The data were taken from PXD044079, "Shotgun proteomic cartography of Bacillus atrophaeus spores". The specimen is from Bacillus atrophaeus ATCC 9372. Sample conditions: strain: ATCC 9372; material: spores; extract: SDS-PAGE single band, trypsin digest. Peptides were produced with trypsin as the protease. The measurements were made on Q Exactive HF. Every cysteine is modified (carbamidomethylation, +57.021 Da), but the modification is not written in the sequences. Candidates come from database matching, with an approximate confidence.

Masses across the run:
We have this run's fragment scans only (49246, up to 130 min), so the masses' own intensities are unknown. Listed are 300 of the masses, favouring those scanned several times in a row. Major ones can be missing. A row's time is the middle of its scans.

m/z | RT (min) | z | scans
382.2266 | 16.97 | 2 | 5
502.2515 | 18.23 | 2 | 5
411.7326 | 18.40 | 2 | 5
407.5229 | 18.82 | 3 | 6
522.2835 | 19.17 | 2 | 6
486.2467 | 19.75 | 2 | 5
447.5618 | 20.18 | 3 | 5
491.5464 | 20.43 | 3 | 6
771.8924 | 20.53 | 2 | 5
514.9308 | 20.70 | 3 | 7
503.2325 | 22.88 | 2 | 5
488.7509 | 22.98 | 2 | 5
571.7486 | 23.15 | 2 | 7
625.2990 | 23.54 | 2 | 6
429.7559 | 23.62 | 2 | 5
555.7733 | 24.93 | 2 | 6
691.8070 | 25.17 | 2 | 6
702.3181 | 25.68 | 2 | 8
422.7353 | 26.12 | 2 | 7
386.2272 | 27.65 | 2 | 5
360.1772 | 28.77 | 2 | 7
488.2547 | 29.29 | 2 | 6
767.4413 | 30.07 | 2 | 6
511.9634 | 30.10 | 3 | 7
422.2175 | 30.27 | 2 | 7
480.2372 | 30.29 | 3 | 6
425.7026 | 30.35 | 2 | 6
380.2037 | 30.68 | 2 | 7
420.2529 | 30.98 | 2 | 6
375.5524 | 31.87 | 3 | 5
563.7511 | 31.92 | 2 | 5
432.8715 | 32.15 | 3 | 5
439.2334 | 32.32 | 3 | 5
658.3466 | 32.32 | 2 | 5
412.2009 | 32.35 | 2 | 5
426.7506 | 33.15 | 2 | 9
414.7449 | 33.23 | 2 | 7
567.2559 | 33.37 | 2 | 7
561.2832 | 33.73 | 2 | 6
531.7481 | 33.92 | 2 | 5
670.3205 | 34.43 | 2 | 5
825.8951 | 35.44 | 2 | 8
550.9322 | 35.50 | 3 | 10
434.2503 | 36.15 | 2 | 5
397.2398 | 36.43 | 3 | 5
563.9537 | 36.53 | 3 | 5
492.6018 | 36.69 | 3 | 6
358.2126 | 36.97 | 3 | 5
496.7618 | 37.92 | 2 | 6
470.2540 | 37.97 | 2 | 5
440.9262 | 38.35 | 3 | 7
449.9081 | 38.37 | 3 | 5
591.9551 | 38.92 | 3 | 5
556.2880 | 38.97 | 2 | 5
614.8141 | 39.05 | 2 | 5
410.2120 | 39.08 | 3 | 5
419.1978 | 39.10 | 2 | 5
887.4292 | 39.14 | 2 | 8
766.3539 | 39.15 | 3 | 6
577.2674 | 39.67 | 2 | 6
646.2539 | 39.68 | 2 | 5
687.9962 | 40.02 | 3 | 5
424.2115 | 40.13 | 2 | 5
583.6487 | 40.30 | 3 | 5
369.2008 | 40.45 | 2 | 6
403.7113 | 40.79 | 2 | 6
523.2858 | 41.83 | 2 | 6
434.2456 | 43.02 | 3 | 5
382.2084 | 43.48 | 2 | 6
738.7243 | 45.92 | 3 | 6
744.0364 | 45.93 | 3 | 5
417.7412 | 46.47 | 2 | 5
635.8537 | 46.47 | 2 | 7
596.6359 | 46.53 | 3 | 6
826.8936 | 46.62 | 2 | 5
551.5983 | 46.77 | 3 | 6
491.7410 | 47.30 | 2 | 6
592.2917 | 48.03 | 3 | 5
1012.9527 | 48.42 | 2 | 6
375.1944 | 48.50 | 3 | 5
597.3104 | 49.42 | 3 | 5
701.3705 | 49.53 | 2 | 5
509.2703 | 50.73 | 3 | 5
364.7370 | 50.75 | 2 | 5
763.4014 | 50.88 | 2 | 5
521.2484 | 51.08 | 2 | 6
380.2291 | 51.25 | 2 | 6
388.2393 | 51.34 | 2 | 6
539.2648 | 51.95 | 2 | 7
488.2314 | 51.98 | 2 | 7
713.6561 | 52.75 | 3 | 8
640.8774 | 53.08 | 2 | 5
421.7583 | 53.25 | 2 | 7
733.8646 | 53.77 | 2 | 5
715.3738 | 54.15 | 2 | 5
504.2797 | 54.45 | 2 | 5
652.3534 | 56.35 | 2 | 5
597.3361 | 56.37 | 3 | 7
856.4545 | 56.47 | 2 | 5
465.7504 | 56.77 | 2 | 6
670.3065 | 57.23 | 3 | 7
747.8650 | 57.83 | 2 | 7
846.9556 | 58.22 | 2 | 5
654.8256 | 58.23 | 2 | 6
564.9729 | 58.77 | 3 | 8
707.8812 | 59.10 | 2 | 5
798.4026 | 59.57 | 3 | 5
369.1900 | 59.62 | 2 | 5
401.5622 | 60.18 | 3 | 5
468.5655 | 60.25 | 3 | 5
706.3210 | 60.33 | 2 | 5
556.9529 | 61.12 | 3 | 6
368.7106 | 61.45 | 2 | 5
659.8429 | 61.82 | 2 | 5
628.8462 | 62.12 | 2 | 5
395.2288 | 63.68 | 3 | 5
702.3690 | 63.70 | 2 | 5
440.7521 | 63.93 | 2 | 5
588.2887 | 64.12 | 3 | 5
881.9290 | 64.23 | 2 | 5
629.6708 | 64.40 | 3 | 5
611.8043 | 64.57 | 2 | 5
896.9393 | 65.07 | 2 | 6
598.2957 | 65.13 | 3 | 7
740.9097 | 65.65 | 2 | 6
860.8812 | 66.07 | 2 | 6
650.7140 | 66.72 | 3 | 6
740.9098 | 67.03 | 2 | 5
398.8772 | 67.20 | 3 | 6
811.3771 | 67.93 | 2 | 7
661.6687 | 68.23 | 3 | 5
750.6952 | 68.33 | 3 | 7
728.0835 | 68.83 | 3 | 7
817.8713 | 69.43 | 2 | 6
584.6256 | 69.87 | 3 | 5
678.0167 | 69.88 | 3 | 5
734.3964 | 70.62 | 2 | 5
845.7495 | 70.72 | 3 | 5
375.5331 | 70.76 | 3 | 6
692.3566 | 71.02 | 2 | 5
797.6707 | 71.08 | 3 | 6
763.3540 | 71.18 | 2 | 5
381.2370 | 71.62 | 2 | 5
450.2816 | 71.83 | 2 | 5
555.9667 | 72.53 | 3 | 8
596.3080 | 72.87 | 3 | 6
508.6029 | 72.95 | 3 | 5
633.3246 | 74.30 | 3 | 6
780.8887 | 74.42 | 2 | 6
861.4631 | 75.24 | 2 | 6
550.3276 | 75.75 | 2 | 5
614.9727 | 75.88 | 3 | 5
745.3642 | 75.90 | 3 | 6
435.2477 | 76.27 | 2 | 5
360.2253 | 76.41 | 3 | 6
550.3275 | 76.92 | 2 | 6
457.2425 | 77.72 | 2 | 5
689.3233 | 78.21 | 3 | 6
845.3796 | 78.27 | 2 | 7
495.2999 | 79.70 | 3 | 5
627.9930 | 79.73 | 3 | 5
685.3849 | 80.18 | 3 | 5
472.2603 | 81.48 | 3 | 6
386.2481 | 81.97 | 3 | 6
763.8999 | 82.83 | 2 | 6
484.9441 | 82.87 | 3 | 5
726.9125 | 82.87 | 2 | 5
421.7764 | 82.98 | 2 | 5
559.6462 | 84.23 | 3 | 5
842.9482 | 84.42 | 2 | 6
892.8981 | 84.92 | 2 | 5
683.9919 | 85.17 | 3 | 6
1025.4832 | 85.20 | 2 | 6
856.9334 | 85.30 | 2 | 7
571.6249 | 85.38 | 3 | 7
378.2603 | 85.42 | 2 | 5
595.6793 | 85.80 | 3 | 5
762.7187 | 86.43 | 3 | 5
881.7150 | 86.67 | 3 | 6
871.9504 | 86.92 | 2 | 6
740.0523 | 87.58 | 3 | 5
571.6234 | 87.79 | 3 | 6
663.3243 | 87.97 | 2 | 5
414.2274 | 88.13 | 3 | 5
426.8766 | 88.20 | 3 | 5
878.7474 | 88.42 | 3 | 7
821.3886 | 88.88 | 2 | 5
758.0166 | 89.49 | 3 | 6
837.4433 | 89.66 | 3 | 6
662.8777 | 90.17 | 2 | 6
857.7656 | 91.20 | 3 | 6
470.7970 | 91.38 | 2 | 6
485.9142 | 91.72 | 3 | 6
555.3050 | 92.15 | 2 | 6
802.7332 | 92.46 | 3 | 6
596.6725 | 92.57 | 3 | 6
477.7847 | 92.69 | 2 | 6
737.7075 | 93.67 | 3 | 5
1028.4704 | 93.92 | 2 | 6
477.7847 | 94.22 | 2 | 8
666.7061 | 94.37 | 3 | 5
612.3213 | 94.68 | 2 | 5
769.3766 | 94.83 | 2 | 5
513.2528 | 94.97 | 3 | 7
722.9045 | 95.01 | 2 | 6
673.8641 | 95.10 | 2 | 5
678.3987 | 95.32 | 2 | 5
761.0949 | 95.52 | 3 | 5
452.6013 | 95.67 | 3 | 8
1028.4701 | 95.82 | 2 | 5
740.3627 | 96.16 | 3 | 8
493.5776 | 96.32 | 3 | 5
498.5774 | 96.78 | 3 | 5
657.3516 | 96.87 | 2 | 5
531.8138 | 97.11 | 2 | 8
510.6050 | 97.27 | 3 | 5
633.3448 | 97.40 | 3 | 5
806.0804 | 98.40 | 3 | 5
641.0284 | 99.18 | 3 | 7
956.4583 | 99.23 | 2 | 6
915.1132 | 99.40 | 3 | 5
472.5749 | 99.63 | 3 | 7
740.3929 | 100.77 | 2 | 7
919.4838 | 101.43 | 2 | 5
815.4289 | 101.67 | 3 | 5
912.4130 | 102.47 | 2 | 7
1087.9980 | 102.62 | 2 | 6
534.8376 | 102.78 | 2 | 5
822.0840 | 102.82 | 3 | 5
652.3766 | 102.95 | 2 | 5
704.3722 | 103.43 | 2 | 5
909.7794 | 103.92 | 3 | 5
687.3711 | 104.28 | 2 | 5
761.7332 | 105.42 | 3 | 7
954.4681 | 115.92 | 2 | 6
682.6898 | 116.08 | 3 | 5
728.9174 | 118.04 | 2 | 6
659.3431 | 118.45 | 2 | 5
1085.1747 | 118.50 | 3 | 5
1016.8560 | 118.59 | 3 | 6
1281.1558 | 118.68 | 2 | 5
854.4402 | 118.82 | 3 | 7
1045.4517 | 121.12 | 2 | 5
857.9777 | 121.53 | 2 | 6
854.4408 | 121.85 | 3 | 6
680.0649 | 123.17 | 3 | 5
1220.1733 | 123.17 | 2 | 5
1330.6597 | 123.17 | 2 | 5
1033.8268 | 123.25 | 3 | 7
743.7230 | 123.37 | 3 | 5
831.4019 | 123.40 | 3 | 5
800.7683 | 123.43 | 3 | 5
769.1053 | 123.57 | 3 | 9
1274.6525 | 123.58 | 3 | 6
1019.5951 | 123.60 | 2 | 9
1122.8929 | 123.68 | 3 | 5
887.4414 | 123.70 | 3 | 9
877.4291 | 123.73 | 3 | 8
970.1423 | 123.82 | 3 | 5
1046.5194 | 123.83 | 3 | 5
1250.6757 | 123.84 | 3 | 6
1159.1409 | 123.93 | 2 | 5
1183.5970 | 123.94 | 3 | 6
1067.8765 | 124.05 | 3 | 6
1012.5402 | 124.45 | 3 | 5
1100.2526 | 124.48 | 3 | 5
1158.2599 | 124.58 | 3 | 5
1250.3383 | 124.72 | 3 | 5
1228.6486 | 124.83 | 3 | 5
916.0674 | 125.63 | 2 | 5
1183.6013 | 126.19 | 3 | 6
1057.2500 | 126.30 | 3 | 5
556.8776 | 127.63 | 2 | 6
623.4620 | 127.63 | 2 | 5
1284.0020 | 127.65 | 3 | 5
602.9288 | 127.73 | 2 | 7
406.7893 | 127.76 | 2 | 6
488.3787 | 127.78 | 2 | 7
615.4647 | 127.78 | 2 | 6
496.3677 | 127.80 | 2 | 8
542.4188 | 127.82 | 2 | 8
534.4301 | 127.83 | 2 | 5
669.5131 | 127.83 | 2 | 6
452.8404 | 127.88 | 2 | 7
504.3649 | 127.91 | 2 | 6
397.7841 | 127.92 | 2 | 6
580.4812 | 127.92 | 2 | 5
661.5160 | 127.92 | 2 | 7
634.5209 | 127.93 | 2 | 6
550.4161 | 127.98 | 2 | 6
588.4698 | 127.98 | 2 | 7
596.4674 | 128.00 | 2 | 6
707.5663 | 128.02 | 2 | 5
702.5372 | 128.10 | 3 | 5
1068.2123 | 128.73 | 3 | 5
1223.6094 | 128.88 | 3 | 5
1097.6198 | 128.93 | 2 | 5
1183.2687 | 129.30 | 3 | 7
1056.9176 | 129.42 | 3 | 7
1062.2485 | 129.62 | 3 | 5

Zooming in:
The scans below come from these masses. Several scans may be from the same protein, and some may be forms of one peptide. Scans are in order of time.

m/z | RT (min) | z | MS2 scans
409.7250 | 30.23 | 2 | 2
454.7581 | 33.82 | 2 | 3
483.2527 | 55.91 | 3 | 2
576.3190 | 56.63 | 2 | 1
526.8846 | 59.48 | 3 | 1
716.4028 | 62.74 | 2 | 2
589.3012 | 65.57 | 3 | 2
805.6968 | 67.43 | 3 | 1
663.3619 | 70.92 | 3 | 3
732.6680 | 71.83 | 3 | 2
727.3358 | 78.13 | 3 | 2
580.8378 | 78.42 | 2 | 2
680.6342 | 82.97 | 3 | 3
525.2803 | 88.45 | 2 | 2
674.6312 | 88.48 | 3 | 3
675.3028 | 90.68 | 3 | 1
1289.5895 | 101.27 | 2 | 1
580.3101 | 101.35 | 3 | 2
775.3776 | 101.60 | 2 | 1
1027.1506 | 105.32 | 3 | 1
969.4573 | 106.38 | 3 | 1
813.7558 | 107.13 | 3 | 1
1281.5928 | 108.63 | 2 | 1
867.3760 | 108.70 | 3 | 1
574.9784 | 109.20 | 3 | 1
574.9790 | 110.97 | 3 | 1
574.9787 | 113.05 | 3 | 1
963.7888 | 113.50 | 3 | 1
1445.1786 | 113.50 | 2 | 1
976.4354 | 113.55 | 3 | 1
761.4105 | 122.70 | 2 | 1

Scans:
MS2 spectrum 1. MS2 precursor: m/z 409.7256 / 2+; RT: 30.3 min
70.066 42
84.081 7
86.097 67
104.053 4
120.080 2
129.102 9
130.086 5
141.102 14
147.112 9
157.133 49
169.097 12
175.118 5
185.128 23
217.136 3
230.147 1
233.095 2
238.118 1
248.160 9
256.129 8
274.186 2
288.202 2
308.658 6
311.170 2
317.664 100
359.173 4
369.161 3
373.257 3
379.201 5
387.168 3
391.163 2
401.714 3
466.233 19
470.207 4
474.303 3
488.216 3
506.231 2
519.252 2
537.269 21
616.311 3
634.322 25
Marked peaks:
70.066 → immonium P
84.081 → immonium K-NH3
86.097 → immonium L/I
104.053 → immonium M
129.102 → y(1)-H2O
130.086 → y(1)-NH3
141.102 → AP-CO internal
147.112 → y(1)
157.133 → a(2)
169.097 → AP internal
185.128 → b(2)
230.147 → y(2)-H2O
233.095 → MT internal
238.118 → PAS-H2O internal
248.160 → y(2)
256.129 → PAS internal
308.658 → y(6)-H2O++
317.664 → y(6)++
379.201 → y(3)
387.168 → PASM internal
391.163 → ASMT internal
466.233 → y(4)
488.216 → PASMT internal
537.269 → y(5)
616.311 → y(6)-H2O
634.322 → y(6)
First choice: LAPASMTK [99%]
From: serine-type D-Ala-D-Ala carboxypeptidase (BATR1942_10020, A0ABM5LYH5)

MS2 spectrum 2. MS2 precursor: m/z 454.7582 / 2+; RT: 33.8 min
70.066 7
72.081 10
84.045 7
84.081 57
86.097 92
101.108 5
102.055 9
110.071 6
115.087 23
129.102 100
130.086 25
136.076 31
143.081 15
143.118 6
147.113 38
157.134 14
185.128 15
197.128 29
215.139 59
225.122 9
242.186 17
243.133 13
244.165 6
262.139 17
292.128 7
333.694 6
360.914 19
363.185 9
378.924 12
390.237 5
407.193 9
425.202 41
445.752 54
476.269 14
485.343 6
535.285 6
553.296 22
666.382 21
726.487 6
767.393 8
Marked peaks:
84.045 → immonium E-H2O
84.081 → immonium K-NH3
86.097 → immonium L/I
101.108 → immonium K
102.055 → a(1)
129.102 → y(1)-H2O
130.086 → y(1)-NH3
136.076 → immonium Y
147.113 → y(1)
215.139 → a(2)
225.122 → b(2)-H2O
242.186 → LK internal
243.133 → b(2)
262.139 → y(2)
333.694 → y(5)++
390.237 → y(6)++
407.193 → y(3)-H2O
425.202 → y(3)
445.752 → precursor-H2O++
535.285 → y(4)-H2O
553.296 → y(4)
666.382 → y(5)
First choice: ELLKYDK [95%]
From: serine-type D-Ala-D-Ala carboxypeptidase (BATR1942_10020, A0ABM5LYH5)

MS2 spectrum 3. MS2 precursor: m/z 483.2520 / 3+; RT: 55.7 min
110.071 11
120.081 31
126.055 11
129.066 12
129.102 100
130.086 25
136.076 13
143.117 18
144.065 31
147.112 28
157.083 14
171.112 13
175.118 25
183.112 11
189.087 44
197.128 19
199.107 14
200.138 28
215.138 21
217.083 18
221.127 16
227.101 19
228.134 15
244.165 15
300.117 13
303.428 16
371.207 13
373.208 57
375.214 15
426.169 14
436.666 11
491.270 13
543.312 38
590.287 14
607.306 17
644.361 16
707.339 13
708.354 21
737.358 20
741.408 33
Marked peaks:
120.081 → immonium F
129.102 → y(1)-H2O
130.086 → y(1)-NH3
147.112 → y(1)
189.087 → a(2)
217.083 → b(2)
300.117 → b(3)-H2O
371.207 → y(7)++
373.208 → y(3)
543.312 → y(5)
644.361 → y(6)
707.339 → b(6)
741.408 → y(7)
First choice: DTTFKNPTGLPEK [99%]
From: serine-type D-Ala-D-Ala carboxypeptidase (BATR1942_10020, A0ABM5LYH5)

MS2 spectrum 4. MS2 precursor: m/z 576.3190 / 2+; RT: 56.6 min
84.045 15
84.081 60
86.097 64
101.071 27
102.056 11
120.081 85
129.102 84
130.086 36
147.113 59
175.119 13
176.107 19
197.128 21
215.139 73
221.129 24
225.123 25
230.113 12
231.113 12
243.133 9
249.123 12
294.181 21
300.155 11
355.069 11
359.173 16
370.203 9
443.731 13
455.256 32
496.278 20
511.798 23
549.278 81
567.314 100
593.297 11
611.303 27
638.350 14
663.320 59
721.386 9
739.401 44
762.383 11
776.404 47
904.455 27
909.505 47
Marked peaks:
84.045 → immonium E-H2O
84.081 → immonium K-NH3
86.097 → immonium L/I
102.056 → a(1)
120.081 → immonium F
129.102 → y(1)-H2O
130.086 → y(1)-NH3
147.113 → y(1)
215.139 → a(2)
221.129 → TF-CO internal
225.123 → b(2)-H2O
231.113 → TF-H2O internal
243.133 → b(2)
249.123 → TF internal
294.181 → y(2)
300.155 → b(3)
370.203 → y(6)++
455.256 → y(8)++
496.278 → y(4)
511.798 → y(9)++
567.314 → precursor-H2O++
593.297 → y(5)-H2O
611.303 → y(5)
638.350 → b(6)-H2O
721.386 → y(6)-H2O
739.401 → y(6)
909.505 → y(8)
First choice: ELGLKDTTFK [99%]
From: serine-type D-Ala-D-Ala carboxypeptidase (BATR1942_10020, A0ABM5LYH5)

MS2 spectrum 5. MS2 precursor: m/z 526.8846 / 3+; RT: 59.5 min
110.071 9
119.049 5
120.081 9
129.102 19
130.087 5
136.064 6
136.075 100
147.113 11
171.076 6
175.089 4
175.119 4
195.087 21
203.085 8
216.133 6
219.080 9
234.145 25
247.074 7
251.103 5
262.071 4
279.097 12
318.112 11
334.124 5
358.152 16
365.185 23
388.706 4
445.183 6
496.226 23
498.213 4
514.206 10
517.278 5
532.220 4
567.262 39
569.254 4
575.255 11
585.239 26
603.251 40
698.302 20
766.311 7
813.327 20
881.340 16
Marked peaks:
110.071 → immonium H
129.102 → y(1)-H2O
130.087 → y(1)-NH3
136.075 → immonium Y
147.113 → y(1)
175.089 → MA-CO internal
195.087 → b(2)
203.085 → MA internal
216.133 → y(2)-H2O
219.080 → MS internal
234.145 → y(2)
247.074 → DM internal
251.103 → YS internal
279.097 → YD internal
318.112 → DMA internal
334.124 → MAM internal
358.152 → b(3)
365.185 → y(3)
445.183 → b(4)
496.226 → y(4)
514.206 → b(5)-H2O
567.262 → y(5)
575.255 → a(6)
585.239 → b(6)-H2O
603.251 → b(6)
698.302 → y(6)
766.311 → b(7)
813.327 → y(7)
881.340 → b(8)
First choice: GHYSSAYDMAMMSK [99%]
From: serine-type D-Ala-D-Ala carboxypeptidase (BATR1942_10020, A0ABM5LYH5)

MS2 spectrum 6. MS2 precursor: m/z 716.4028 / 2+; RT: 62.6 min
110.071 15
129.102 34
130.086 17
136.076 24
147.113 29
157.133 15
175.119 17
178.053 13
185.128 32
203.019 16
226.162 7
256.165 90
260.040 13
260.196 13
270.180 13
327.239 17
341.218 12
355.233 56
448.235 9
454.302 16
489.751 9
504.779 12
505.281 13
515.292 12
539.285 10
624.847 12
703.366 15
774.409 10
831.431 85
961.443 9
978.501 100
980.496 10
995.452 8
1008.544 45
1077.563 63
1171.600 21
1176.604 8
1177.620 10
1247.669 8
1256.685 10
Marked peaks:
157.133 → a(2)
175.119 → y(1)
185.128 → b(2)
256.165 → b(3)
270.180 → AVV internal
327.239 → a(4)
355.233 → b(4)
454.302 → b(5)
489.751 → y(9)++
515.292 → y(4)
539.285 → y(10)++
703.366 → y(6)
774.409 → y(7)
831.431 → y(8)
978.501 → y(9)
1077.563 → y(10)
1247.669 → y(12)
First choice: AIAVVFGASTPKDR [99%]
From: serine-type D-Ala-D-Ala carboxypeptidase (BATR1942_10020, A0ABM5LYH5)

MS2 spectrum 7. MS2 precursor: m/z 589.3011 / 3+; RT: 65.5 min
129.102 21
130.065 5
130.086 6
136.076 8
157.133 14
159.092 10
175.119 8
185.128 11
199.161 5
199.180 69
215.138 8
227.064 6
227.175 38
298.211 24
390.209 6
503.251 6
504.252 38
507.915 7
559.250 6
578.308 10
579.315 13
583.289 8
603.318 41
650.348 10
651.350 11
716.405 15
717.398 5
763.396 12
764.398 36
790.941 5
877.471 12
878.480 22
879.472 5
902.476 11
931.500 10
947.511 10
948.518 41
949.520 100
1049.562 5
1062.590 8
Marked peaks:
159.092 → immonium W
175.119 → y(1)
227.064 → b(2)-H2O
390.209 → y(3)
504.252 → y(4)
583.289 → precursor-H2O+++
603.318 → y(5)
716.405 → y(6)
902.476 → y(7)
1049.562 → y(8)
First choice: EDTDKKFWLVNTNR [99%]
From: serine-type D-Ala-D-Ala carboxypeptidase (BATR1942_10020, A0ABM5LYH5)

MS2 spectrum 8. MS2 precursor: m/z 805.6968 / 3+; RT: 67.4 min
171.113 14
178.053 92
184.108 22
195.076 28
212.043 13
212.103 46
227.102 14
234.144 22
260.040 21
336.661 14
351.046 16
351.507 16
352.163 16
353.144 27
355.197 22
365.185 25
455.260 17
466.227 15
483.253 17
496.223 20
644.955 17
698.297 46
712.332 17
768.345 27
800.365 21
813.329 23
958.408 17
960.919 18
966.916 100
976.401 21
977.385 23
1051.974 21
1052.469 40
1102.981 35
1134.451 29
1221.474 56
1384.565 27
Against scan 5, the neutral mass is about 836.44 Da heavier. Shared peaks include that scan's y(2), y(3), y(4), y(6) and y(7).
Marked peaks:
171.113 → GL internal
184.108 → a(2)
195.076 → b(2)-NH3
212.103 → b(2)
227.102 → PE internal
234.144 → y(2)
352.163 → b(4)-H2O
353.144 → b(4)-NH3
355.197 → PEK internal
365.185 → y(3)
455.260 → a(5)
466.227 → b(5)-NH3
483.253 → b(5)
496.223 → y(4)
698.297 → y(6)
813.329 → y(7)
958.408 → y(17)-NH3++
966.916 → y(17)++
976.401 → y(8)
1051.974 → y(19)++
1052.469 → y(19)++ isotope
1134.451 → y(10)
1221.474 → y(11)
1384.565 → y(12)
First choice: NPTGLPEKGHYSSAYDMAMMSK [99%]
From: serine-type D-Ala-D-Ala carboxypeptidase (BATR1942_10020, A0ABM5LYH5)

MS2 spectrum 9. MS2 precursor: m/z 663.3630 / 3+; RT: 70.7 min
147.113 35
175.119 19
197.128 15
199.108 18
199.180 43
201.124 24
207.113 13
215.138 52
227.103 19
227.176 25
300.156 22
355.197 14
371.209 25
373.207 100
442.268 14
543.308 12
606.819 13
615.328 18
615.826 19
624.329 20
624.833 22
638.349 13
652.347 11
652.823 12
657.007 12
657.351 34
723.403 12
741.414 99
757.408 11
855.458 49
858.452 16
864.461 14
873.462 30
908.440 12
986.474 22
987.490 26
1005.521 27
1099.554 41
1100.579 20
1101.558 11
Compared with scan 3, the neutral mass is about 540.33 Da heavier. Shared peaks include scan 3's y(1), y(3), y(5), y(7) and y(7)++. Moved by the same mass: that scan's b(2) to 757.408 (b(7) here).
Marked peaks:
147.113 → y(1)
199.108 → PT internal
215.138 → a(2)
227.103 → PE internal
300.156 → b(3)
355.197 → y(3)-H2O
371.209 → y(7)++
373.207 → y(3)
543.308 → y(5)
615.328 → b(11)-H2O++
615.826 → b(11)-NH3++
624.329 → b(11)++
624.833 → b(11)++ isotope
638.349 → b(6)-H2O
657.351 → precursor-H2O+++
723.403 → y(7)-H2O
741.414 → y(7)
757.408 → b(7)
855.458 → y(8)
858.452 → b(8)
864.461 → y(16)-H2O++
873.462 → y(16)++
1005.521 → b(9)
First choice: ELGLKDTTFKNPTGLPEK [99%]
From: serine-type D-Ala-D-Ala carboxypeptidase (BATR1942_10020, A0ABM5LYH5)

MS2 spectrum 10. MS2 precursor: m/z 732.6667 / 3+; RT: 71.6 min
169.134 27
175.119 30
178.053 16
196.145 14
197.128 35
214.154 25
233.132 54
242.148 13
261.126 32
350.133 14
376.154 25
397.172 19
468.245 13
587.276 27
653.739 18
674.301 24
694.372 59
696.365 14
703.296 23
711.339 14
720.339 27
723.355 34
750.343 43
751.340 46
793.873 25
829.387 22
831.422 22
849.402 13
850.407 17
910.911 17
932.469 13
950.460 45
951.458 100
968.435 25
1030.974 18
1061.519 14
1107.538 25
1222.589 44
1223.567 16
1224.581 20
Marked peaks:
175.119 → y(1)
197.128 → b(2)-CH4SO
233.132 → a(2)
261.126 → b(2)
350.133 → DYA internal
376.154 → b(3)
694.372 → y(5)
711.339 → y(11)-H2O++
720.339 → y(11)++
793.873 → y(12)++
829.387 → y(13)++
831.422 → y(6)
932.469 → y(7)
968.435 → y(15)++
1061.519 → y(8)
1224.581 → y(9)
First choice: M(+15.99)LDYAFSQYETHPMYKR [99%]
From: serine-type D-Ala-D-Ala carboxypeptidase (BATR1942_10020, A0ABM5LYH5)

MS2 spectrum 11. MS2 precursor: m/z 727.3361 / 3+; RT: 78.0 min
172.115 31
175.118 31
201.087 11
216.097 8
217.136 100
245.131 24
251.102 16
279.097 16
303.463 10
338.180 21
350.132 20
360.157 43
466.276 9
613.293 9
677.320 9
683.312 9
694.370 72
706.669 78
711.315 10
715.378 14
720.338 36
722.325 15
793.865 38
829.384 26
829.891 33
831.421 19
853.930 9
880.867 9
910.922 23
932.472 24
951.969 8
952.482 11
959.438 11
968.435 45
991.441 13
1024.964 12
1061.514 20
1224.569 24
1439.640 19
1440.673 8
Against scan 10, this peptide measures about 15.99 Da lighter. Shared peaks include that scan's y(6), y(7), y(8), y(9), y(11)++, y(12)++, y(13)++ and y(15)++. Moved by the same mass: that scan's b(2) to 245.131, b(3) to 360.157.
Marked peaks:
175.118 → y(1)
216.097 → SQ internal
217.136 → a(2)
245.131 → b(2)
251.102 → DY-CO internal
279.097 → DY internal
350.132 → DYA internal
360.157 → b(3)
466.276 → y(3)
694.370 → y(5)
720.338 → y(11)++
793.865 → y(12)++
829.384 → y(13)++
829.891 → y(13)++ isotope
831.421 → y(6)
910.922 → y(14)++
932.472 → y(7)
959.438 → y(15)-H2O++
968.435 → y(15)++
1024.964 → y(16)++
1061.514 → y(8)
1224.569 → y(9)
First choice: MLDYAFSQYETHPMYKR [99%]
From: serine-type D-Ala-D-Ala carboxypeptidase (BATR1942_10020, A0ABM5LYH5)

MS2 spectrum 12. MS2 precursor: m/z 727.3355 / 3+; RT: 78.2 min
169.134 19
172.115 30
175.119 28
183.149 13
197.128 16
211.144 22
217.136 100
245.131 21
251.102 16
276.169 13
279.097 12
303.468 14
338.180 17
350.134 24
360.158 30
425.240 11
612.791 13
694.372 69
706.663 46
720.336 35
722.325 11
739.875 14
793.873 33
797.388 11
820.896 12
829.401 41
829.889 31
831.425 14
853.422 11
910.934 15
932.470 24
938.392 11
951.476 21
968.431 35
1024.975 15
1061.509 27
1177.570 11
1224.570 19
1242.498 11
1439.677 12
Same precursor as scan 11 and at about the same time. The peaks in common include scan 11's y(8), y(9), y(11)++, y(12)++, y(13)++, y(14)++, y(15)++ and y(16)++.
Marked peaks:
175.119 → y(1)
217.136 → a(2)
245.131 → b(2)
251.102 → DY-CO internal
279.097 → DY internal
350.134 → DYA internal
360.158 → b(3)
612.791 → y(9)++
694.372 → y(5)
720.336 → y(11)++
793.873 → y(12)++
829.401 → y(13)++
831.425 → y(6)
910.934 → y(14)++
932.470 → y(7)
938.392 → b(8)-H2O
968.431 → y(15)++
1024.975 → y(16)++
1061.509 → y(8)
1224.570 → y(9)
1439.677 → y(11)
First choice: MLDYAFSQYETHPMYKR [99%]
From: serine-type D-Ala-D-Ala carboxypeptidase (BATR1942_10020, A0ABM5LYH5)

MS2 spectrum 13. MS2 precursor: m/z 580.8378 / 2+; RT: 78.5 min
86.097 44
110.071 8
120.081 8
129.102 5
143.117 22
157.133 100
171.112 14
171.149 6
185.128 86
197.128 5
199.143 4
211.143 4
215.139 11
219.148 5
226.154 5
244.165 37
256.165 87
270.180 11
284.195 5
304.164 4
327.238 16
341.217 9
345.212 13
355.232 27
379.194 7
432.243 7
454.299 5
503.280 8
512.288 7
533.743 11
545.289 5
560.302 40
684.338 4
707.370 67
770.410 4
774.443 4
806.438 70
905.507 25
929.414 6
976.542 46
Compared with scan 6, the neutral mass is about 271.13 Da lighter. Shared peaks include that scan's b(2), b(3), b(4) and b(5). Shifted by that mass: that scan's y(4) to 244.165 (y(2) here), y(6) to 432.243 (y(4) here), y(7) to 503.280 (y(5) here), y(8) to 560.302 (y(6) here), y(9) to 707.370 (y(7) here).
Marked peaks:
86.097 → immonium L/I
120.081 → immonium F
129.102 → y(1)-H2O
143.117 → AV-CO internal
157.133 → a(2)
171.112 → AV internal
171.149 → VV-CO internal
185.128 → b(2)
199.143 → VV internal
226.154 → y(2)-H2O
244.165 → y(2)
256.165 → b(3)
270.180 → AVV internal
284.195 → IAV internal
304.164 → VFG internal
327.238 → a(4)
345.212 → y(3)
355.232 → b(4)
432.243 → y(4)
454.299 → b(5)
503.280 → y(5)
560.302 → y(6)
707.370 → y(7)
806.438 → y(8)
905.507 → y(9)
976.542 → y(10)
First choice: AIAVVFGASTPK [99%]
From: serine-type D-Ala-D-Ala carboxypeptidase (BATR1942_10020, A0ABM5LYH5)

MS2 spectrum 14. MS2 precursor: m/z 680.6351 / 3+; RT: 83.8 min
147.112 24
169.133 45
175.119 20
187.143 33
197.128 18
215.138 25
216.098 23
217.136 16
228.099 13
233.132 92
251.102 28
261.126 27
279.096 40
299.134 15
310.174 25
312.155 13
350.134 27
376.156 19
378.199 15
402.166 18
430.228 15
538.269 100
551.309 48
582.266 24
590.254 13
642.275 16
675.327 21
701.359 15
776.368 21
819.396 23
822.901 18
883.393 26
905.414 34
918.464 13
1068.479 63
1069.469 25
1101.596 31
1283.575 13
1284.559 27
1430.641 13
Against scan 10, the neutral mass is about 156.09 Da lighter. The peaks in common include that scan's b(2) and b(3). Moved by the same mass: that scan's y(5) to 538.269 (y(4) here), y(6) to 675.327 (y(5) here), y(7) to 776.368 (y(6) here), y(8) to 905.414 (y(7) here), y(9) to 1068.479 (y(8) here).
Marked peaks:
147.112 → y(1)
197.128 → b(2)-CH4SO
216.098 → SQ internal
233.132 → a(2)
251.102 → DY-CO internal
261.126 → b(2)
279.096 → DY internal
310.174 → y(2)
312.155 → b(3)-CH4SO
350.134 → DYA internal
376.156 → b(3)
538.269 → y(4)
590.254 → y(9)-NH3++
675.327 → y(5)
776.368 → y(6)
905.414 → y(7)
1068.479 → y(8)
1283.575 → y(10)
1430.641 → y(11)
First choice: M(+15.99)LDYAFSQYETHPMYK [99%]
From: serine-type D-Ala-D-Ala carboxypeptidase (BATR1942_10020, A0ABM5LYH5)

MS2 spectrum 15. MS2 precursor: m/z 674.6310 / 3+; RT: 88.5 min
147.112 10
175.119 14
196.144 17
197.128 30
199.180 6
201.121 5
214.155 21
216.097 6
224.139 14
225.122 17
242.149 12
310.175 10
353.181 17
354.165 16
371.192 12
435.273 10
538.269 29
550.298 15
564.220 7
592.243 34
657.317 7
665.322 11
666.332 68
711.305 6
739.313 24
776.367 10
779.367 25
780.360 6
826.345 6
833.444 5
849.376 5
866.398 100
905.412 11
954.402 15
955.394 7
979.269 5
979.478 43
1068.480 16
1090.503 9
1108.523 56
Against scan 14, the neutral mass is about 18.01 Da lighter. Shared peaks include that scan's y(1), y(2), y(4), y(6), y(7) and y(8).
Marked peaks:
147.112 → y(1)
197.128 → b(2)-CH4SO
310.175 → y(2)
538.269 → y(4)
592.243 → b(5)
739.313 → b(6)
776.367 → y(6)
826.345 → b(7)
905.412 → y(7)
954.402 → b(8)
1068.480 → y(8)
First choice: M(+15.99)LD(-18.01)YAFSQYETHPMYK [75%] or M(+15.99)LDYAFS(-18.01)QYETHPMYK [5%]
Positional isomers that this scan does not fully resolve.
From: serine-type D-Ala-D-Ala carboxypeptidase (BATR1942_10020, A0ABM5LYH5)

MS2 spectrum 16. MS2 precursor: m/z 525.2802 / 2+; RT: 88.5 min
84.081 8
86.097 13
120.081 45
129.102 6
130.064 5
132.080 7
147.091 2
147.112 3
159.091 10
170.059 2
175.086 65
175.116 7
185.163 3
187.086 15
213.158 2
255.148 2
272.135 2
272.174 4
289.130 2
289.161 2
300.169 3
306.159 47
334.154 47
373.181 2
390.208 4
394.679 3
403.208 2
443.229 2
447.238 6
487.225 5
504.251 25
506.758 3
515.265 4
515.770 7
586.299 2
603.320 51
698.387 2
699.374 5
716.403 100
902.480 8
Compared with scan 7, this peptide measures about 716.34 Da lighter. The peaks in common include scan 7's y(1), y(3), y(4), y(5), y(6) and y(7).
Marked peaks:
86.097 → immonium L/I
120.081 → immonium F
159.091 → immonium W
175.116 → y(1)
185.163 → LV-CO internal
213.158 → LV internal
272.135 → y(2)-NH3
272.174 → WL-CO internal
289.161 → y(2)
300.169 → WL internal
306.159 → a(2)
334.154 → b(2)
373.181 → y(3)-NH3
390.208 → y(3)
443.229 → y(7)-NH3++
447.238 → b(3)
487.225 → y(4)-NH3
504.251 → y(4)
603.320 → y(5)
698.387 → y(6)-H2O
699.374 → y(6)-NH3
716.403 → y(6)
902.480 → y(7)
First choice: FWLVNTNR [99%]
From: serine-type D-Ala-D-Ala carboxypeptidase (BATR1942_10020, A0ABM5LYH5)

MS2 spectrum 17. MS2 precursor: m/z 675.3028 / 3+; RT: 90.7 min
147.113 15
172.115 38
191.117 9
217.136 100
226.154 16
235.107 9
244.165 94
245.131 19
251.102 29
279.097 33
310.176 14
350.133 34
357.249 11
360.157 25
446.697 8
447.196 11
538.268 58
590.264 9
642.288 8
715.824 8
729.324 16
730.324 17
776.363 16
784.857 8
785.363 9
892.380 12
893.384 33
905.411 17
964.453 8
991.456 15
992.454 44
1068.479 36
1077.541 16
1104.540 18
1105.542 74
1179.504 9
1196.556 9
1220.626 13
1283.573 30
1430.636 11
Against scan 14, this peptide measures about 16.00 Da lighter. Recurring here: scan 14's y(1), y(2), y(4), y(7), y(8), y(10) and y(11). Moved by the same mass: that scan's b(2) to 245.131, b(3) to 360.157.
Marked peaks:
147.113 → y(1)
217.136 → a(2)
245.131 → b(2)
310.176 → y(2)
350.133 → DYA internal
360.157 → b(3)
538.268 → y(4)
590.264 → y(9)-NH3++
642.288 → y(10)++
715.824 → y(11)++
905.411 → y(7)
1068.479 → y(8)
1179.504 → y(9)-NH3
1283.573 → y(10)
1430.636 → y(11)
First choice: MLDYAFSQYETHPMYK [99%]
From: serine-type D-Ala-D-Ala carboxypeptidase (BATR1942_10020, A0ABM5LYH5)

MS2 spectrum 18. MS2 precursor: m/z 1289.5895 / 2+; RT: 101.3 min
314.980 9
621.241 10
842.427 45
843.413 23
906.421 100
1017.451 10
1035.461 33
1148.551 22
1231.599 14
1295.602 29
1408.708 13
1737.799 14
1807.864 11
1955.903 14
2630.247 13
Marked peaks:
842.427 → y(8)-CH4SO
906.421 → y(8)
1017.451 → y(9)-H2O
1035.461 → y(9)
1148.551 → y(10)
1295.602 → y(11)
1408.708 → y(12)
1955.903 → b(19)
First choice: TSEYAASMGGSQIFLEPGEEM(+15.99)TVK [90%]
From: serine-type D-Ala-D-Ala carboxypeptidase (BATR1942_10020, A0ABM5LYH5)

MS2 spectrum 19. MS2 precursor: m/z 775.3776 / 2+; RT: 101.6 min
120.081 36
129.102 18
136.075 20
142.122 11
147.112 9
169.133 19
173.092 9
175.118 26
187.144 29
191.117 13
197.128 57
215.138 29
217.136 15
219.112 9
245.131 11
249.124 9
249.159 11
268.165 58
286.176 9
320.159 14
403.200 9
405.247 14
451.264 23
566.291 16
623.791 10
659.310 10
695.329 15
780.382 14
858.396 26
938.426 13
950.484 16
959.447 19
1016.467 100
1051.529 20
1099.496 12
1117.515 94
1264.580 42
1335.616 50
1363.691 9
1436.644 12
Marked peaks:
120.081 → immonium F
136.075 → immonium Y
173.092 → TA internal
175.118 → y(1)
187.144 → a(2)
191.117 → AF-CO internal
197.128 → b(2)-H2O
215.138 → b(2)
219.112 → AF internal
249.124 → FT internal
268.165 → b(3)-H2O
286.176 → b(3)
320.159 → TAF internal
451.264 → y(3)
566.291 → y(4)
623.791 → y(10)-H2O++
659.310 → y(11)-H2O++
695.329 → y(5)
858.396 → y(6)
959.447 → y(7)
1016.467 → y(8)
1099.496 → b(10)
1117.515 → y(9)
1264.580 → y(10)
1335.616 → y(11)
First choice: ITAFTGTYEDYLR [99%]
From: serine-type D-Ala-D-Ala carboxypeptidase (BATR1942_10020, A0ABM5LYH5)

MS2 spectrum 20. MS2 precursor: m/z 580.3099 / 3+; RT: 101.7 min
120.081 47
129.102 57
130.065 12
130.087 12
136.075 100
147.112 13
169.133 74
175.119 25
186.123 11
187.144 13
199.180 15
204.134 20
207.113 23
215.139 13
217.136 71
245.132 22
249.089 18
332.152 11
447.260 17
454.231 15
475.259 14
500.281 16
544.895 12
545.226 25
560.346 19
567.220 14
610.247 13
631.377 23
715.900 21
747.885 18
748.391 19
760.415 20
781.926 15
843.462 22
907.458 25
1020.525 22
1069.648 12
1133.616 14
Marked peaks:
129.102 → y(1)-H2O
130.087 → y(1)-NH3
147.112 → y(1)
186.123 → y(2)-H2O
204.134 → y(2)
217.136 → a(2)
245.132 → b(2)
447.260 → y(4)
454.231 → y(8)++
475.259 → TM(+15.99)LL internal
560.346 → y(5)
631.377 → y(6)
715.900 → y(13)-CH4SO++
747.885 → y(13)++
748.391 → y(13)++ isotope
760.415 → y(7)
907.458 → y(8)
1020.525 → y(9)
1133.616 → y(10)
First choice: IMTM(+15.99)LLIM(+15.99)EALDKGK [98%]
From: serine-type D-Ala-D-Ala carboxypeptidase (BATR1942_10020, A0ABM5LYH5)

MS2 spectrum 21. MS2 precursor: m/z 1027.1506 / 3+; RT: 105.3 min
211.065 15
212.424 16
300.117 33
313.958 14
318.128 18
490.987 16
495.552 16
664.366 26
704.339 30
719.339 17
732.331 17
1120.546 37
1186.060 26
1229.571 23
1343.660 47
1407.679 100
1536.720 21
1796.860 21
Relative to scan 18, the neutral mass is about 501.27 Da heavier. Shifted by that mass: that scan's y(8) to 1407.679 (y(12) here), y(9) to 1536.720 (y(13) here), y(11) to 1796.860 (y(15) here).
Marked peaks:
300.117 → b(3)-H2O
318.128 → b(3)
664.366 → y(5)
704.339 → y(12)++
1407.679 → y(12)
1536.720 → y(13)
1796.860 → y(15)
First choice: TSEYAASMGGSQIFLEPGEEMTVKEM(+15.99)LK [55%] or TSEYAASMGGSQIFLEPGEEM(+15.99)TVKEMLK [5%]
Positional isomers that this scan does not fully resolve.
From: serine-type D-Ala-D-Ala carboxypeptidase (BATR1942_10020, A0ABM5LYH5), if the peptide is right

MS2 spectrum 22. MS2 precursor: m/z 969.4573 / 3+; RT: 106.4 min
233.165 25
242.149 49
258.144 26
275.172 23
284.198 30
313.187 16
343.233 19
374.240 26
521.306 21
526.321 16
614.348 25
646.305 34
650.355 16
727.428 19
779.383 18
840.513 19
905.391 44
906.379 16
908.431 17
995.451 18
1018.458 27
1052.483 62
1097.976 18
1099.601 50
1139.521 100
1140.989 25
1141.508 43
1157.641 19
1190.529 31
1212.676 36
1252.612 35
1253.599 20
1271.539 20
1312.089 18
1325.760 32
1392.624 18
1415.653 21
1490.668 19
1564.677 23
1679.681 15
Marked peaks:
242.149 → b(3)
258.144 → y(2)-NH3
275.172 → y(2)
374.240 → y(3)
521.306 → y(4)
650.355 → y(5)
779.383 → y(6)
908.431 → y(7)
995.451 → y(8)
1052.483 → y(9)
1139.521 → y(10)
1252.612 → y(11)
1415.653 → y(12)
1490.668 → b(16)
First choice: GIAIASGNDSSVAM(+15.99)AEYISGSEEEFVQK as its M+1 isotope [90%]
From: serine-type D-Ala-D-Ala carboxypeptidase (BATR1942_10020, A0ABM5LYH5)

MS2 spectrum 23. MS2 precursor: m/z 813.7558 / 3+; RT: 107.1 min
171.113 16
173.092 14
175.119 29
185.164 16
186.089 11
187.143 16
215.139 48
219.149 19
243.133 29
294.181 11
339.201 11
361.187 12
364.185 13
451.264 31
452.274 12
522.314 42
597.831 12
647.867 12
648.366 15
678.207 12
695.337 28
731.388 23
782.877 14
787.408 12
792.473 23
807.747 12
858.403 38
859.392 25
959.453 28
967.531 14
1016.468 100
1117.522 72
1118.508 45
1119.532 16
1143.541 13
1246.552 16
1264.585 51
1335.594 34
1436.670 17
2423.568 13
Against scan 19, this peptide measures about 889.50 Da heavier. Recurring here: scan 19's y(1), y(3), y(5), y(6), y(7), y(8), y(9) and y(10).
Marked peaks:
173.092 → TA internal
175.119 → y(1)
215.139 → a(2)
243.133 → b(2)
451.264 → y(3)
695.337 → y(5)
807.747 → precursor-H2O+++
858.403 → y(6)
959.453 → y(7)
1016.468 → y(8)
1117.522 → y(9)
1264.585 → y(10)
1436.670 → y(12)
First choice: ELLKYDKITAFTGTYEDYLR [99%]
From: serine-type D-Ala-D-Ala carboxypeptidase (BATR1942_10020, A0ABM5LYH5)

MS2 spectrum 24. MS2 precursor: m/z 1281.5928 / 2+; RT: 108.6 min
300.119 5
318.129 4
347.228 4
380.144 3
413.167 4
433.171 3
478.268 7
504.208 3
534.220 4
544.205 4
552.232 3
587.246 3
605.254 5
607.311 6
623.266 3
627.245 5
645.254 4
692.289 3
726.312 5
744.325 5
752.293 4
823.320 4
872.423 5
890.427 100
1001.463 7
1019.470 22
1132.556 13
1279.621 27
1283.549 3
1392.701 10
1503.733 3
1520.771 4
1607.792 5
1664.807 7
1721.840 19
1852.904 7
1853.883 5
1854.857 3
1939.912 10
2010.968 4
Relative to scan 18, this peptide measures about 15.99 Da lighter. Shifted by that mass: scan 18's y(8) to 890.427, y(9) to 1019.470, y(10) to 1132.556, y(11) to 1279.621, y(12) to 1392.701.
Marked peaks:
300.119 → b(3)-H2O
318.129 → b(3)
347.228 → y(3)
380.144 → SEY internal
413.167 → EPGE internal
478.268 → y(4)
534.220 → b(5)-H2O
544.205 → PGEEM internal
552.232 → b(5)
605.254 → b(6)-H2O
607.311 → y(5)
623.266 → b(6)
645.254 → PGEEMT internal
692.289 → b(7)-H2O
823.320 → b(8)-H2O
872.423 → y(8)-H2O
890.427 → y(8)
1001.463 → y(9)-H2O
1019.470 → y(9)
1132.556 → y(10)
1279.621 → y(11)
1283.549 → b(13)
1392.701 → y(12)
1503.733 → y(13)-NH3
1520.771 → y(13)
1607.792 → y(14)
1664.807 → y(15)
1721.840 → y(16)
1939.912 → y(18)
2010.968 → y(19)
First choice: TSEYAASMGGSQIFLEPGEEMTVK [99%]
From: serine-type D-Ala-D-Ala carboxypeptidase (BATR1942_10020, A0ABM5LYH5)

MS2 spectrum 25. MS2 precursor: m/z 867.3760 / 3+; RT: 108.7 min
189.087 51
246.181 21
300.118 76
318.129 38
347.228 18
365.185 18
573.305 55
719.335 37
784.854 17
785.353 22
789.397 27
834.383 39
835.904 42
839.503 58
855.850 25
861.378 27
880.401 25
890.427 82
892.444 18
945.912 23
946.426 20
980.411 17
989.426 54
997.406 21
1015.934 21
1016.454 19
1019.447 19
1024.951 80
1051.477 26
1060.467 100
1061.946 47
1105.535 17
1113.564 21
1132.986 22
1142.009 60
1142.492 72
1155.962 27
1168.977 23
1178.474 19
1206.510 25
Marked peaks:
189.087 → b(2)
246.181 → y(2)
300.118 → b(3)-H2O
318.129 → b(3)
347.228 → y(3)
861.378 → precursor-H2O+++
880.401 → y(16)++
890.427 → y(8)
945.912 → y(17)++
989.426 → y(18)++
1024.951 → y(19)++
1060.467 → y(20)++
1132.986 → y(21)-H2O++
1142.009 → y(21)++
First choice: TSEYAASMGGSQIFLEPGEEMTVK with a calcium ion in place of two protons (+37.947 Da) (unlocalised) [40%]
From: serine-type D-Ala-D-Ala carboxypeptidase (BATR1942_10020, A0ABM5LYH5), if the peptide is right

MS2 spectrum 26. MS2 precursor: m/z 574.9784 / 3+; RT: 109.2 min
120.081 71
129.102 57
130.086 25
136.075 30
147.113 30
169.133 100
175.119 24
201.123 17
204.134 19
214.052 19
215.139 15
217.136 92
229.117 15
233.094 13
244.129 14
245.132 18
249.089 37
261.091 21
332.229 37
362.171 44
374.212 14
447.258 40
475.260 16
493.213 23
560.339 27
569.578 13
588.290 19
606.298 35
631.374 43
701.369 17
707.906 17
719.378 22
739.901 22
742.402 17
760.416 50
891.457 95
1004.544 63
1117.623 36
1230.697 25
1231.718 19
Relative to scan 20, this peptide measures about 15.99 Da lighter. Recurring here: scan 20's b(2), y(1), y(2), y(4), y(5), y(6) and y(7). Moved by the same mass, divided by the ion's charge: that scan's y(8) to 891.457, y(9) to 1004.544, y(10) to 1117.623, y(13)++ to 739.901.
Marked peaks:
129.102 → y(1)-H2O
130.086 → y(1)-NH3
147.113 → y(1)
201.123 → LD-CO internal
204.134 → y(2)
217.136 → a(2)
229.117 → LD internal
233.094 → MT internal
244.129 → DK internal
245.132 → b(2)
249.089 → TM(+15.99) internal
261.091 → ME internal
332.229 → y(3)
362.171 → TM(+15.99)L internal
374.212 → M(+15.99)LL internal
447.258 → y(4)
475.260 → TM(+15.99)LL internal
493.213 → b(4)
560.339 → y(5)
588.290 → b(5)-H2O
606.298 → b(5)
631.374 → y(6)
701.369 → b(6)-H2O
719.378 → b(6)
739.901 → y(13)++
742.402 → y(7)-H2O
760.416 → y(7)
891.457 → y(8)
1004.544 → y(9)
1117.623 → y(10)
1230.697 → y(11)
First choice: IMTM(+15.99)LLIMEALDKGK [99%]
From: serine-type D-Ala-D-Ala carboxypeptidase (BATR1942_10020, A0ABM5LYH5)

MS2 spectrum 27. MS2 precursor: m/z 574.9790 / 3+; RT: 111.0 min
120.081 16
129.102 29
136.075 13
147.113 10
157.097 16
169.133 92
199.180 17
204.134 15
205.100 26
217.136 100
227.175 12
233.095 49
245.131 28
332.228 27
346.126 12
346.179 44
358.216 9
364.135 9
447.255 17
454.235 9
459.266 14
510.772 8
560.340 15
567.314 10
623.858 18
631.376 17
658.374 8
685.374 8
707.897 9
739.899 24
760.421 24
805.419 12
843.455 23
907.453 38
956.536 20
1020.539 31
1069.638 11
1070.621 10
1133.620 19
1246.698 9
The same precursor as scan 26, but 2 min later. A modification may sit on another residue here, which would move the fragments between the two sites. Recurring here: scan 26's y(1), y(2), y(3), y(4), y(5), y(6), y(7) and y(13)++.
Marked peaks:
129.102 → y(1)-H2O
147.113 → y(1)
199.180 → LL-CO internal
204.134 → y(2)
205.100 → MT-CO internal
217.136 → a(2)
227.175 → LL internal
233.095 → MT internal
245.131 → b(2)
332.228 → y(3)
346.126 → MTM-H2O internal
346.179 → b(3)
358.216 → MLL internal
364.135 → MTM internal
447.255 → y(4)
454.235 → y(8)++
459.266 → TMLL internal
510.772 → y(9)++
560.340 → y(5)
567.314 → y(10)++
623.858 → y(11)++
631.376 → y(6)
685.374 → b(6)-H2O
707.897 → y(13)-CH4SO++
739.899 → y(13)++
760.421 → y(7)
805.419 → y(14)++
843.455 → y(8)-CH4SO
907.453 → y(8)
956.536 → y(9)-CH4SO
1020.539 → y(9)
1133.620 → y(10)
1246.698 → y(11)
First choice: IMTMLLIM(+15.99)EALDKGK [99%]
From: serine-type D-Ala-D-Ala carboxypeptidase (BATR1942_10020, A0ABM5LYH5)

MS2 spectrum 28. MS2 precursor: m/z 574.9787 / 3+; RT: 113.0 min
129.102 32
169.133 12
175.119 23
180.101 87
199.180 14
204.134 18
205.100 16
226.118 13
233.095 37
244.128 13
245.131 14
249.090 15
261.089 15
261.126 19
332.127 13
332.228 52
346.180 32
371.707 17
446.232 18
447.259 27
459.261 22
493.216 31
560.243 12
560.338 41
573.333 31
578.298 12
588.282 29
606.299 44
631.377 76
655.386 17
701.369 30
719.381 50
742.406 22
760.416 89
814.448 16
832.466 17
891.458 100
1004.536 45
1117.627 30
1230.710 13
Same precursor as scan 26, but 4 min later. The peaks in common include that scan's y(4), y(5), y(6), y(7), y(8), y(9), y(10) and y(11).
Marked peaks:
129.102 → y(1)-H2O
204.134 → y(2)
205.100 → MT-CO internal
233.095 → MT internal
244.128 → DK internal
245.131 → b(2)
249.090 → TM(+15.99) internal
261.089 → ME internal
261.126 → M(+15.99)L internal
332.127 → MEA internal
332.228 → y(3)
346.180 → b(3)
371.707 → y(7)-H2O++
446.232 → y(8)++
447.259 → y(4)
493.216 → b(4)
560.338 → y(5)
588.282 → b(5)-H2O
606.299 → b(5)
631.377 → y(6)
655.386 → b(6)-CH4SO
701.369 → b(6)-H2O
719.381 → b(6)
742.406 → y(7)-H2O
760.416 → y(7)
814.448 → b(7)-H2O
832.466 → b(7)
891.458 → y(8)
1004.536 → y(9)
1117.627 → y(10)
1230.710 → y(11)
First choice: IMTM(+15.99)LLIMEALDKGK [85%] or IM(+15.99)TMLLIMEALDKGK [10%]
Positional isomers that this scan does not fully resolve.
From: serine-type D-Ala-D-Ala carboxypeptidase (BATR1942_10020, A0ABM5LYH5)

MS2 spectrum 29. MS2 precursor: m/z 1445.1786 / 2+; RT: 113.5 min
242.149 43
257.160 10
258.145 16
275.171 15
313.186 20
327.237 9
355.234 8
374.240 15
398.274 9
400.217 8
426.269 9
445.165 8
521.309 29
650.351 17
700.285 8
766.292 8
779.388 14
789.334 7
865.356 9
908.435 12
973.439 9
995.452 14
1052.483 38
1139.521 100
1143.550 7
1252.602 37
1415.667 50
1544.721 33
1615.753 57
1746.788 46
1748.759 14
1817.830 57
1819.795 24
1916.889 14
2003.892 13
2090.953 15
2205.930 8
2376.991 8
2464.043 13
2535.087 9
Marked peaks:
242.149 → b(3)
257.160 → y(2)-H2O
258.145 → y(2)-NH3
275.171 → y(2)
327.237 → a(4)
355.234 → b(4)
374.240 → y(3)
398.274 → a(5)
426.269 → b(5)
521.309 → y(4)
650.351 → y(5)
779.388 → y(6)
908.435 → y(7)
995.452 → y(8)
1052.483 → y(9)
1139.521 → y(10)
1143.550 → b(13)
1252.602 → y(11)
1415.667 → y(12)
1544.721 → y(13)
1615.753 → y(14)
1746.788 → y(15)
1817.830 → y(16)
1916.889 → y(17)
2003.892 → y(18)
2090.953 → y(19)
2464.043 → y(23)
2535.087 → y(24)
First choice: GIAIASGNDSSVAMAEYISGSEEEFVQK [99%]
From: serine-type D-Ala-D-Ala carboxypeptidase (BATR1942_10020, A0ABM5LYH5)

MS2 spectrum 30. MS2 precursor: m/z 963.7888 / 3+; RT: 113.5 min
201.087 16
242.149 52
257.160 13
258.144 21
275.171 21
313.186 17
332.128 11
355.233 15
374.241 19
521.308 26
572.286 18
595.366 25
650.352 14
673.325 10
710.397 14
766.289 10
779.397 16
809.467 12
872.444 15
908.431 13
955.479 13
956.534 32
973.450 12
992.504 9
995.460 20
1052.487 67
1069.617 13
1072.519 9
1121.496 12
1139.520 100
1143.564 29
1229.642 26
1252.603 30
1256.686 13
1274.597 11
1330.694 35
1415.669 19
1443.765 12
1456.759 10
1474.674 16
Same neutral mass as scan 29, in a different charge state and at about the same time. The peaks in common include that scan's y(5), y(6), y(7), y(8), y(9), y(10), y(11) and y(12).
Marked peaks:
201.087 → AE internal
242.149 → b(3)
257.160 → y(2)-H2O
258.144 → y(2)-NH3
275.171 → y(2)
332.128 → MAE internal
355.233 → b(4)
374.241 → y(3)
521.308 → y(4)
650.352 → y(5)
779.397 → y(6)
908.431 → y(7)
973.450 → b(11)
995.460 → y(8)
1052.487 → y(9)
1072.519 → b(12)
1121.496 → y(10)-H2O
1139.520 → y(10)
1143.564 → b(13)
1252.603 → y(11)
1274.597 → b(14)
1415.669 → y(12)
1474.674 → b(16)
First choice: GIAIASGNDSSVAMAEYISGSEEEFVQK [99%]
From: serine-type D-Ala-D-Ala carboxypeptidase (BATR1942_10020, A0ABM5LYH5)
Apparently also in the isolation window: AIGDQLTCIFVDHGLLR [z=2] - y(5) 595.366, y(6) 710.397, y(7) 809.467, y(8) 956.534, y(9) 1069.617, y(10) 1229.642, y(11) 1330.694

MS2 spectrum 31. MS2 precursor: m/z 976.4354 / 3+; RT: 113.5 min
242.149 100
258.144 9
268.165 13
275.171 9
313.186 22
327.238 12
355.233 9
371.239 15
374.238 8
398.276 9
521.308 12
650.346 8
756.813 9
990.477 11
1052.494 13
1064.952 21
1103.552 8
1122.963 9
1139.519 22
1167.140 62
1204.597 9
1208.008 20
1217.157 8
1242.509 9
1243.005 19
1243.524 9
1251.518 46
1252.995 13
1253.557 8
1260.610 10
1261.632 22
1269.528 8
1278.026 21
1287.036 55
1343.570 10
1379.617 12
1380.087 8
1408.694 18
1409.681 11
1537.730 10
Marked peaks:
242.149 → b(3)
258.144 → y(2)-NH3
275.171 → y(2)
327.238 → a(4)
355.233 → b(4)
374.238 → y(3)
521.308 → y(4)
650.346 → y(5)
1052.494 → y(9)
1064.952 → y(19)++
1139.519 → y(10)
1208.008 → y(22)++
1242.509 → y(23)-H2O++
1243.005 → y(23)-NH3++
1251.518 → y(23)++
1278.026 → y(24)-H2O++
1287.036 → y(24)++
1343.570 → y(25)++
First choice: GIAIASGNDSSVAMAEYISGSEEEFVQK with a calcium ion in place of two protons (+37.947 Da) (unlocalised) [40%]
From: serine-type D-Ala-D-Ala carboxypeptidase (BATR1942_10020, A0ABM5LYH5), if the peptide is right

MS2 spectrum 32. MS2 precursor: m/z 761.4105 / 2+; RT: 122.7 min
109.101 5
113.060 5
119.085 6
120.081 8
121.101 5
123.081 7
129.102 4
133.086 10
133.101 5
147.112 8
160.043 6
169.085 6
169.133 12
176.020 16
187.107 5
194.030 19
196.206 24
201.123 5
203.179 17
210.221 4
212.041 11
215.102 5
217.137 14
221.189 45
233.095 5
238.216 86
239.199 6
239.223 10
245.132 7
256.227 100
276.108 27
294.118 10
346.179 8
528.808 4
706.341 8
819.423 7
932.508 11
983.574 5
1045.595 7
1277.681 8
Relative to scan 27, this peptide measures about 201.11 Da lighter. The peaks in common include scan 27's b(2), b(3) and y(1). Moved by the same mass: that scan's y(8) to 706.341 (y(6) here), y(9) to 819.423 (y(7) here), y(10) to 932.508 (y(8) here), y(11) to 1045.595 (y(9) here).
Marked peaks:
129.102 → y(1)-H2O
147.112 → y(1)
217.137 → a(2)
245.132 → b(2)
346.179 → b(3)
706.341 → y(6)
819.423 → y(7)
932.508 → y(8)
1045.595 → y(9)
1277.681 → y(11)
First choice: IMTMLLIMEALDK [90%]
From: serine-type D-Ala-D-Ala carboxypeptidase (BATR1942_10020, A0ABM5LYH5)

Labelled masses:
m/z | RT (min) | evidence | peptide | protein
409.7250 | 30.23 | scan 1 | LAPASMTK | serine-type D-Ala-D-Ala carboxypeptidase (A0ABM5LYH5)
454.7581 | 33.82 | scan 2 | ELLKYDK | serine-type D-Ala-D-Ala carboxypeptidase (A0ABM5LYH5)
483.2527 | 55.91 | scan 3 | DTTFKNPTGLPEK | serine-type D-Ala-D-Ala carboxypeptidase (A0ABM5LYH5)
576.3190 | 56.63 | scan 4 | ELGLKDTTFK | serine-type D-Ala-D-Ala carboxypeptidase (A0ABM5LYH5)
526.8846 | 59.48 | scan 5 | GHYSSAYDMAMMSK | serine-type D-Ala-D-Ala carboxypeptidase (A0ABM5LYH5)
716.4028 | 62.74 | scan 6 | AIAVVFGASTPKDR | serine-type D-Ala-D-Ala carboxypeptidase (A0ABM5LYH5)
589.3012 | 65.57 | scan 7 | EDTDKKFWLVNTNR | serine-type D-Ala-D-Ala carboxypeptidase (A0ABM5LYH5)
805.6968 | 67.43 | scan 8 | NPTGLPEKGHYSSAYDMAMMSK | serine-type D-Ala-D-Ala carboxypeptidase (A0ABM5LYH5)
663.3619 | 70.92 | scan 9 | ELGLKDTTFKNPTGLPEK | serine-type D-Ala-D-Ala carboxypeptidase (A0ABM5LYH5)
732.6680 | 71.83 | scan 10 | M(+15.99)LDYAFSQYETHPMYKR | serine-type D-Ala-D-Ala carboxypeptidase (A0ABM5LYH5)
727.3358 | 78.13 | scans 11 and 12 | MLDYAFSQYETHPMYKR | serine-type D-Ala-D-Ala carboxypeptidase (A0ABM5LYH5)
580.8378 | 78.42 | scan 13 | AIAVVFGASTPK | serine-type D-Ala-D-Ala carboxypeptidase (A0ABM5LYH5)
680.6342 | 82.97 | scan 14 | M(+15.99)LDYAFSQYETHPMYK | serine-type D-Ala-D-Ala carboxypeptidase (A0ABM5LYH5)
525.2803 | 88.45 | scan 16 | FWLVNTNR | serine-type D-Ala-D-Ala carboxypeptidase (A0ABM5LYH5)
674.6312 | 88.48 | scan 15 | M(+15.99)LD(-18.01)YAFSQYETHPMYK (site uncertain) | serine-type D-Ala-D-Ala carboxypeptidase (A0ABM5LYH5)
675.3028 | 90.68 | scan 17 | MLDYAFSQYETHPMYK | serine-type D-Ala-D-Ala carboxypeptidase (A0ABM5LYH5)
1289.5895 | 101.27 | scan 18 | TSEYAASMGGSQIFLEPGEEM(+15.99)TVK | serine-type D-Ala-D-Ala carboxypeptidase (A0ABM5LYH5)
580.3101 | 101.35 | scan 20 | IMTM(+15.99)LLIM(+15.99)EALDKGK | serine-type D-Ala-D-Ala carboxypeptidase (A0ABM5LYH5)
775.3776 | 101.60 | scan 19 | ITAFTGTYEDYLR | serine-type D-Ala-D-Ala carboxypeptidase (A0ABM5LYH5)
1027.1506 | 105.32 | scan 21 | TSEYAASMGGSQIFLEPGEEMTVKEM(+15.99)LK (uncertain) | serine-type D-Ala-D-Ala carboxypeptidase (A0ABM5LYH5), if the peptide is right
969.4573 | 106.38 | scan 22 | GIAIASGNDSSVAM(+15.99)AEYISGSEEEFVQK as its M+1 isotope | serine-type D-Ala-D-Ala carboxypeptidase (A0ABM5LYH5)
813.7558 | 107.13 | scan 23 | ELLKYDKITAFTGTYEDYLR | serine-type D-Ala-D-Ala carboxypeptidase (A0ABM5LYH5)
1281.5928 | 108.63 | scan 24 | TSEYAASMGGSQIFLEPGEEMTVK | serine-type D-Ala-D-Ala carboxypeptidase (A0ABM5LYH5)
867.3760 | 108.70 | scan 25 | TSEYAASMGGSQIFLEPGEEMTVK with a calcium ion in place of two protons (+37.947 Da) (unlocalised) (only a guess) | serine-type D-Ala-D-Ala carboxypeptidase (A0ABM5LYH5), if the peptide is right
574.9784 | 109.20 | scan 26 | IMTM(+15.99)LLIMEALDKGK | serine-type D-Ala-D-Ala carboxypeptidase (A0ABM5LYH5)
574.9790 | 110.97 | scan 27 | IMTMLLIM(+15.99)EALDKGK | serine-type D-Ala-D-Ala carboxypeptidase (A0ABM5LYH5)
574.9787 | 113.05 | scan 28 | IMTM(+15.99)LLIMEALDKGK (site uncertain) | serine-type D-Ala-D-Ala carboxypeptidase (A0ABM5LYH5)
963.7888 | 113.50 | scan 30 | GIAIASGNDSSVAMAEYISGSEEEFVQK | serine-type D-Ala-D-Ala carboxypeptidase (A0ABM5LYH5)
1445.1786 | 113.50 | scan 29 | GIAIASGNDSSVAMAEYISGSEEEFVQK | serine-type D-Ala-D-Ala carboxypeptidase (A0ABM5LYH5)
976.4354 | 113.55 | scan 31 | GIAIASGNDSSVAMAEYISGSEEEFVQK, carrying a calcium ion in place of two protons (+37.947 Da) at an undetermined site (only a guess) | serine-type D-Ala-D-Ala carboxypeptidase (A0ABM5LYH5), if the peptide is right
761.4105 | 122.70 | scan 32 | IMTMLLIMEALDK | serine-type D-Ala-D-Ala carboxypeptidase (A0ABM5LYH5)

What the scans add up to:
- Scans 1, 2, 3, 4, 5, 6, 7, 8, 9, 10, 11, 12, 13, 14, 15, 16, 17, 18, 19, 20, 22, 23, 24, 26, 27, 28, 29, 30 and 32: 19 peptides of serine-type D-Ala-D-Ala carboxypeptidase (BATR1942_10020, A0ABM5LYH5). These scans cover residues 60-82, 91-114, 119-146, 153-218, 252-265 and 272-288 of its 389 residues. Scans 21, 25 and 31 may belong here too.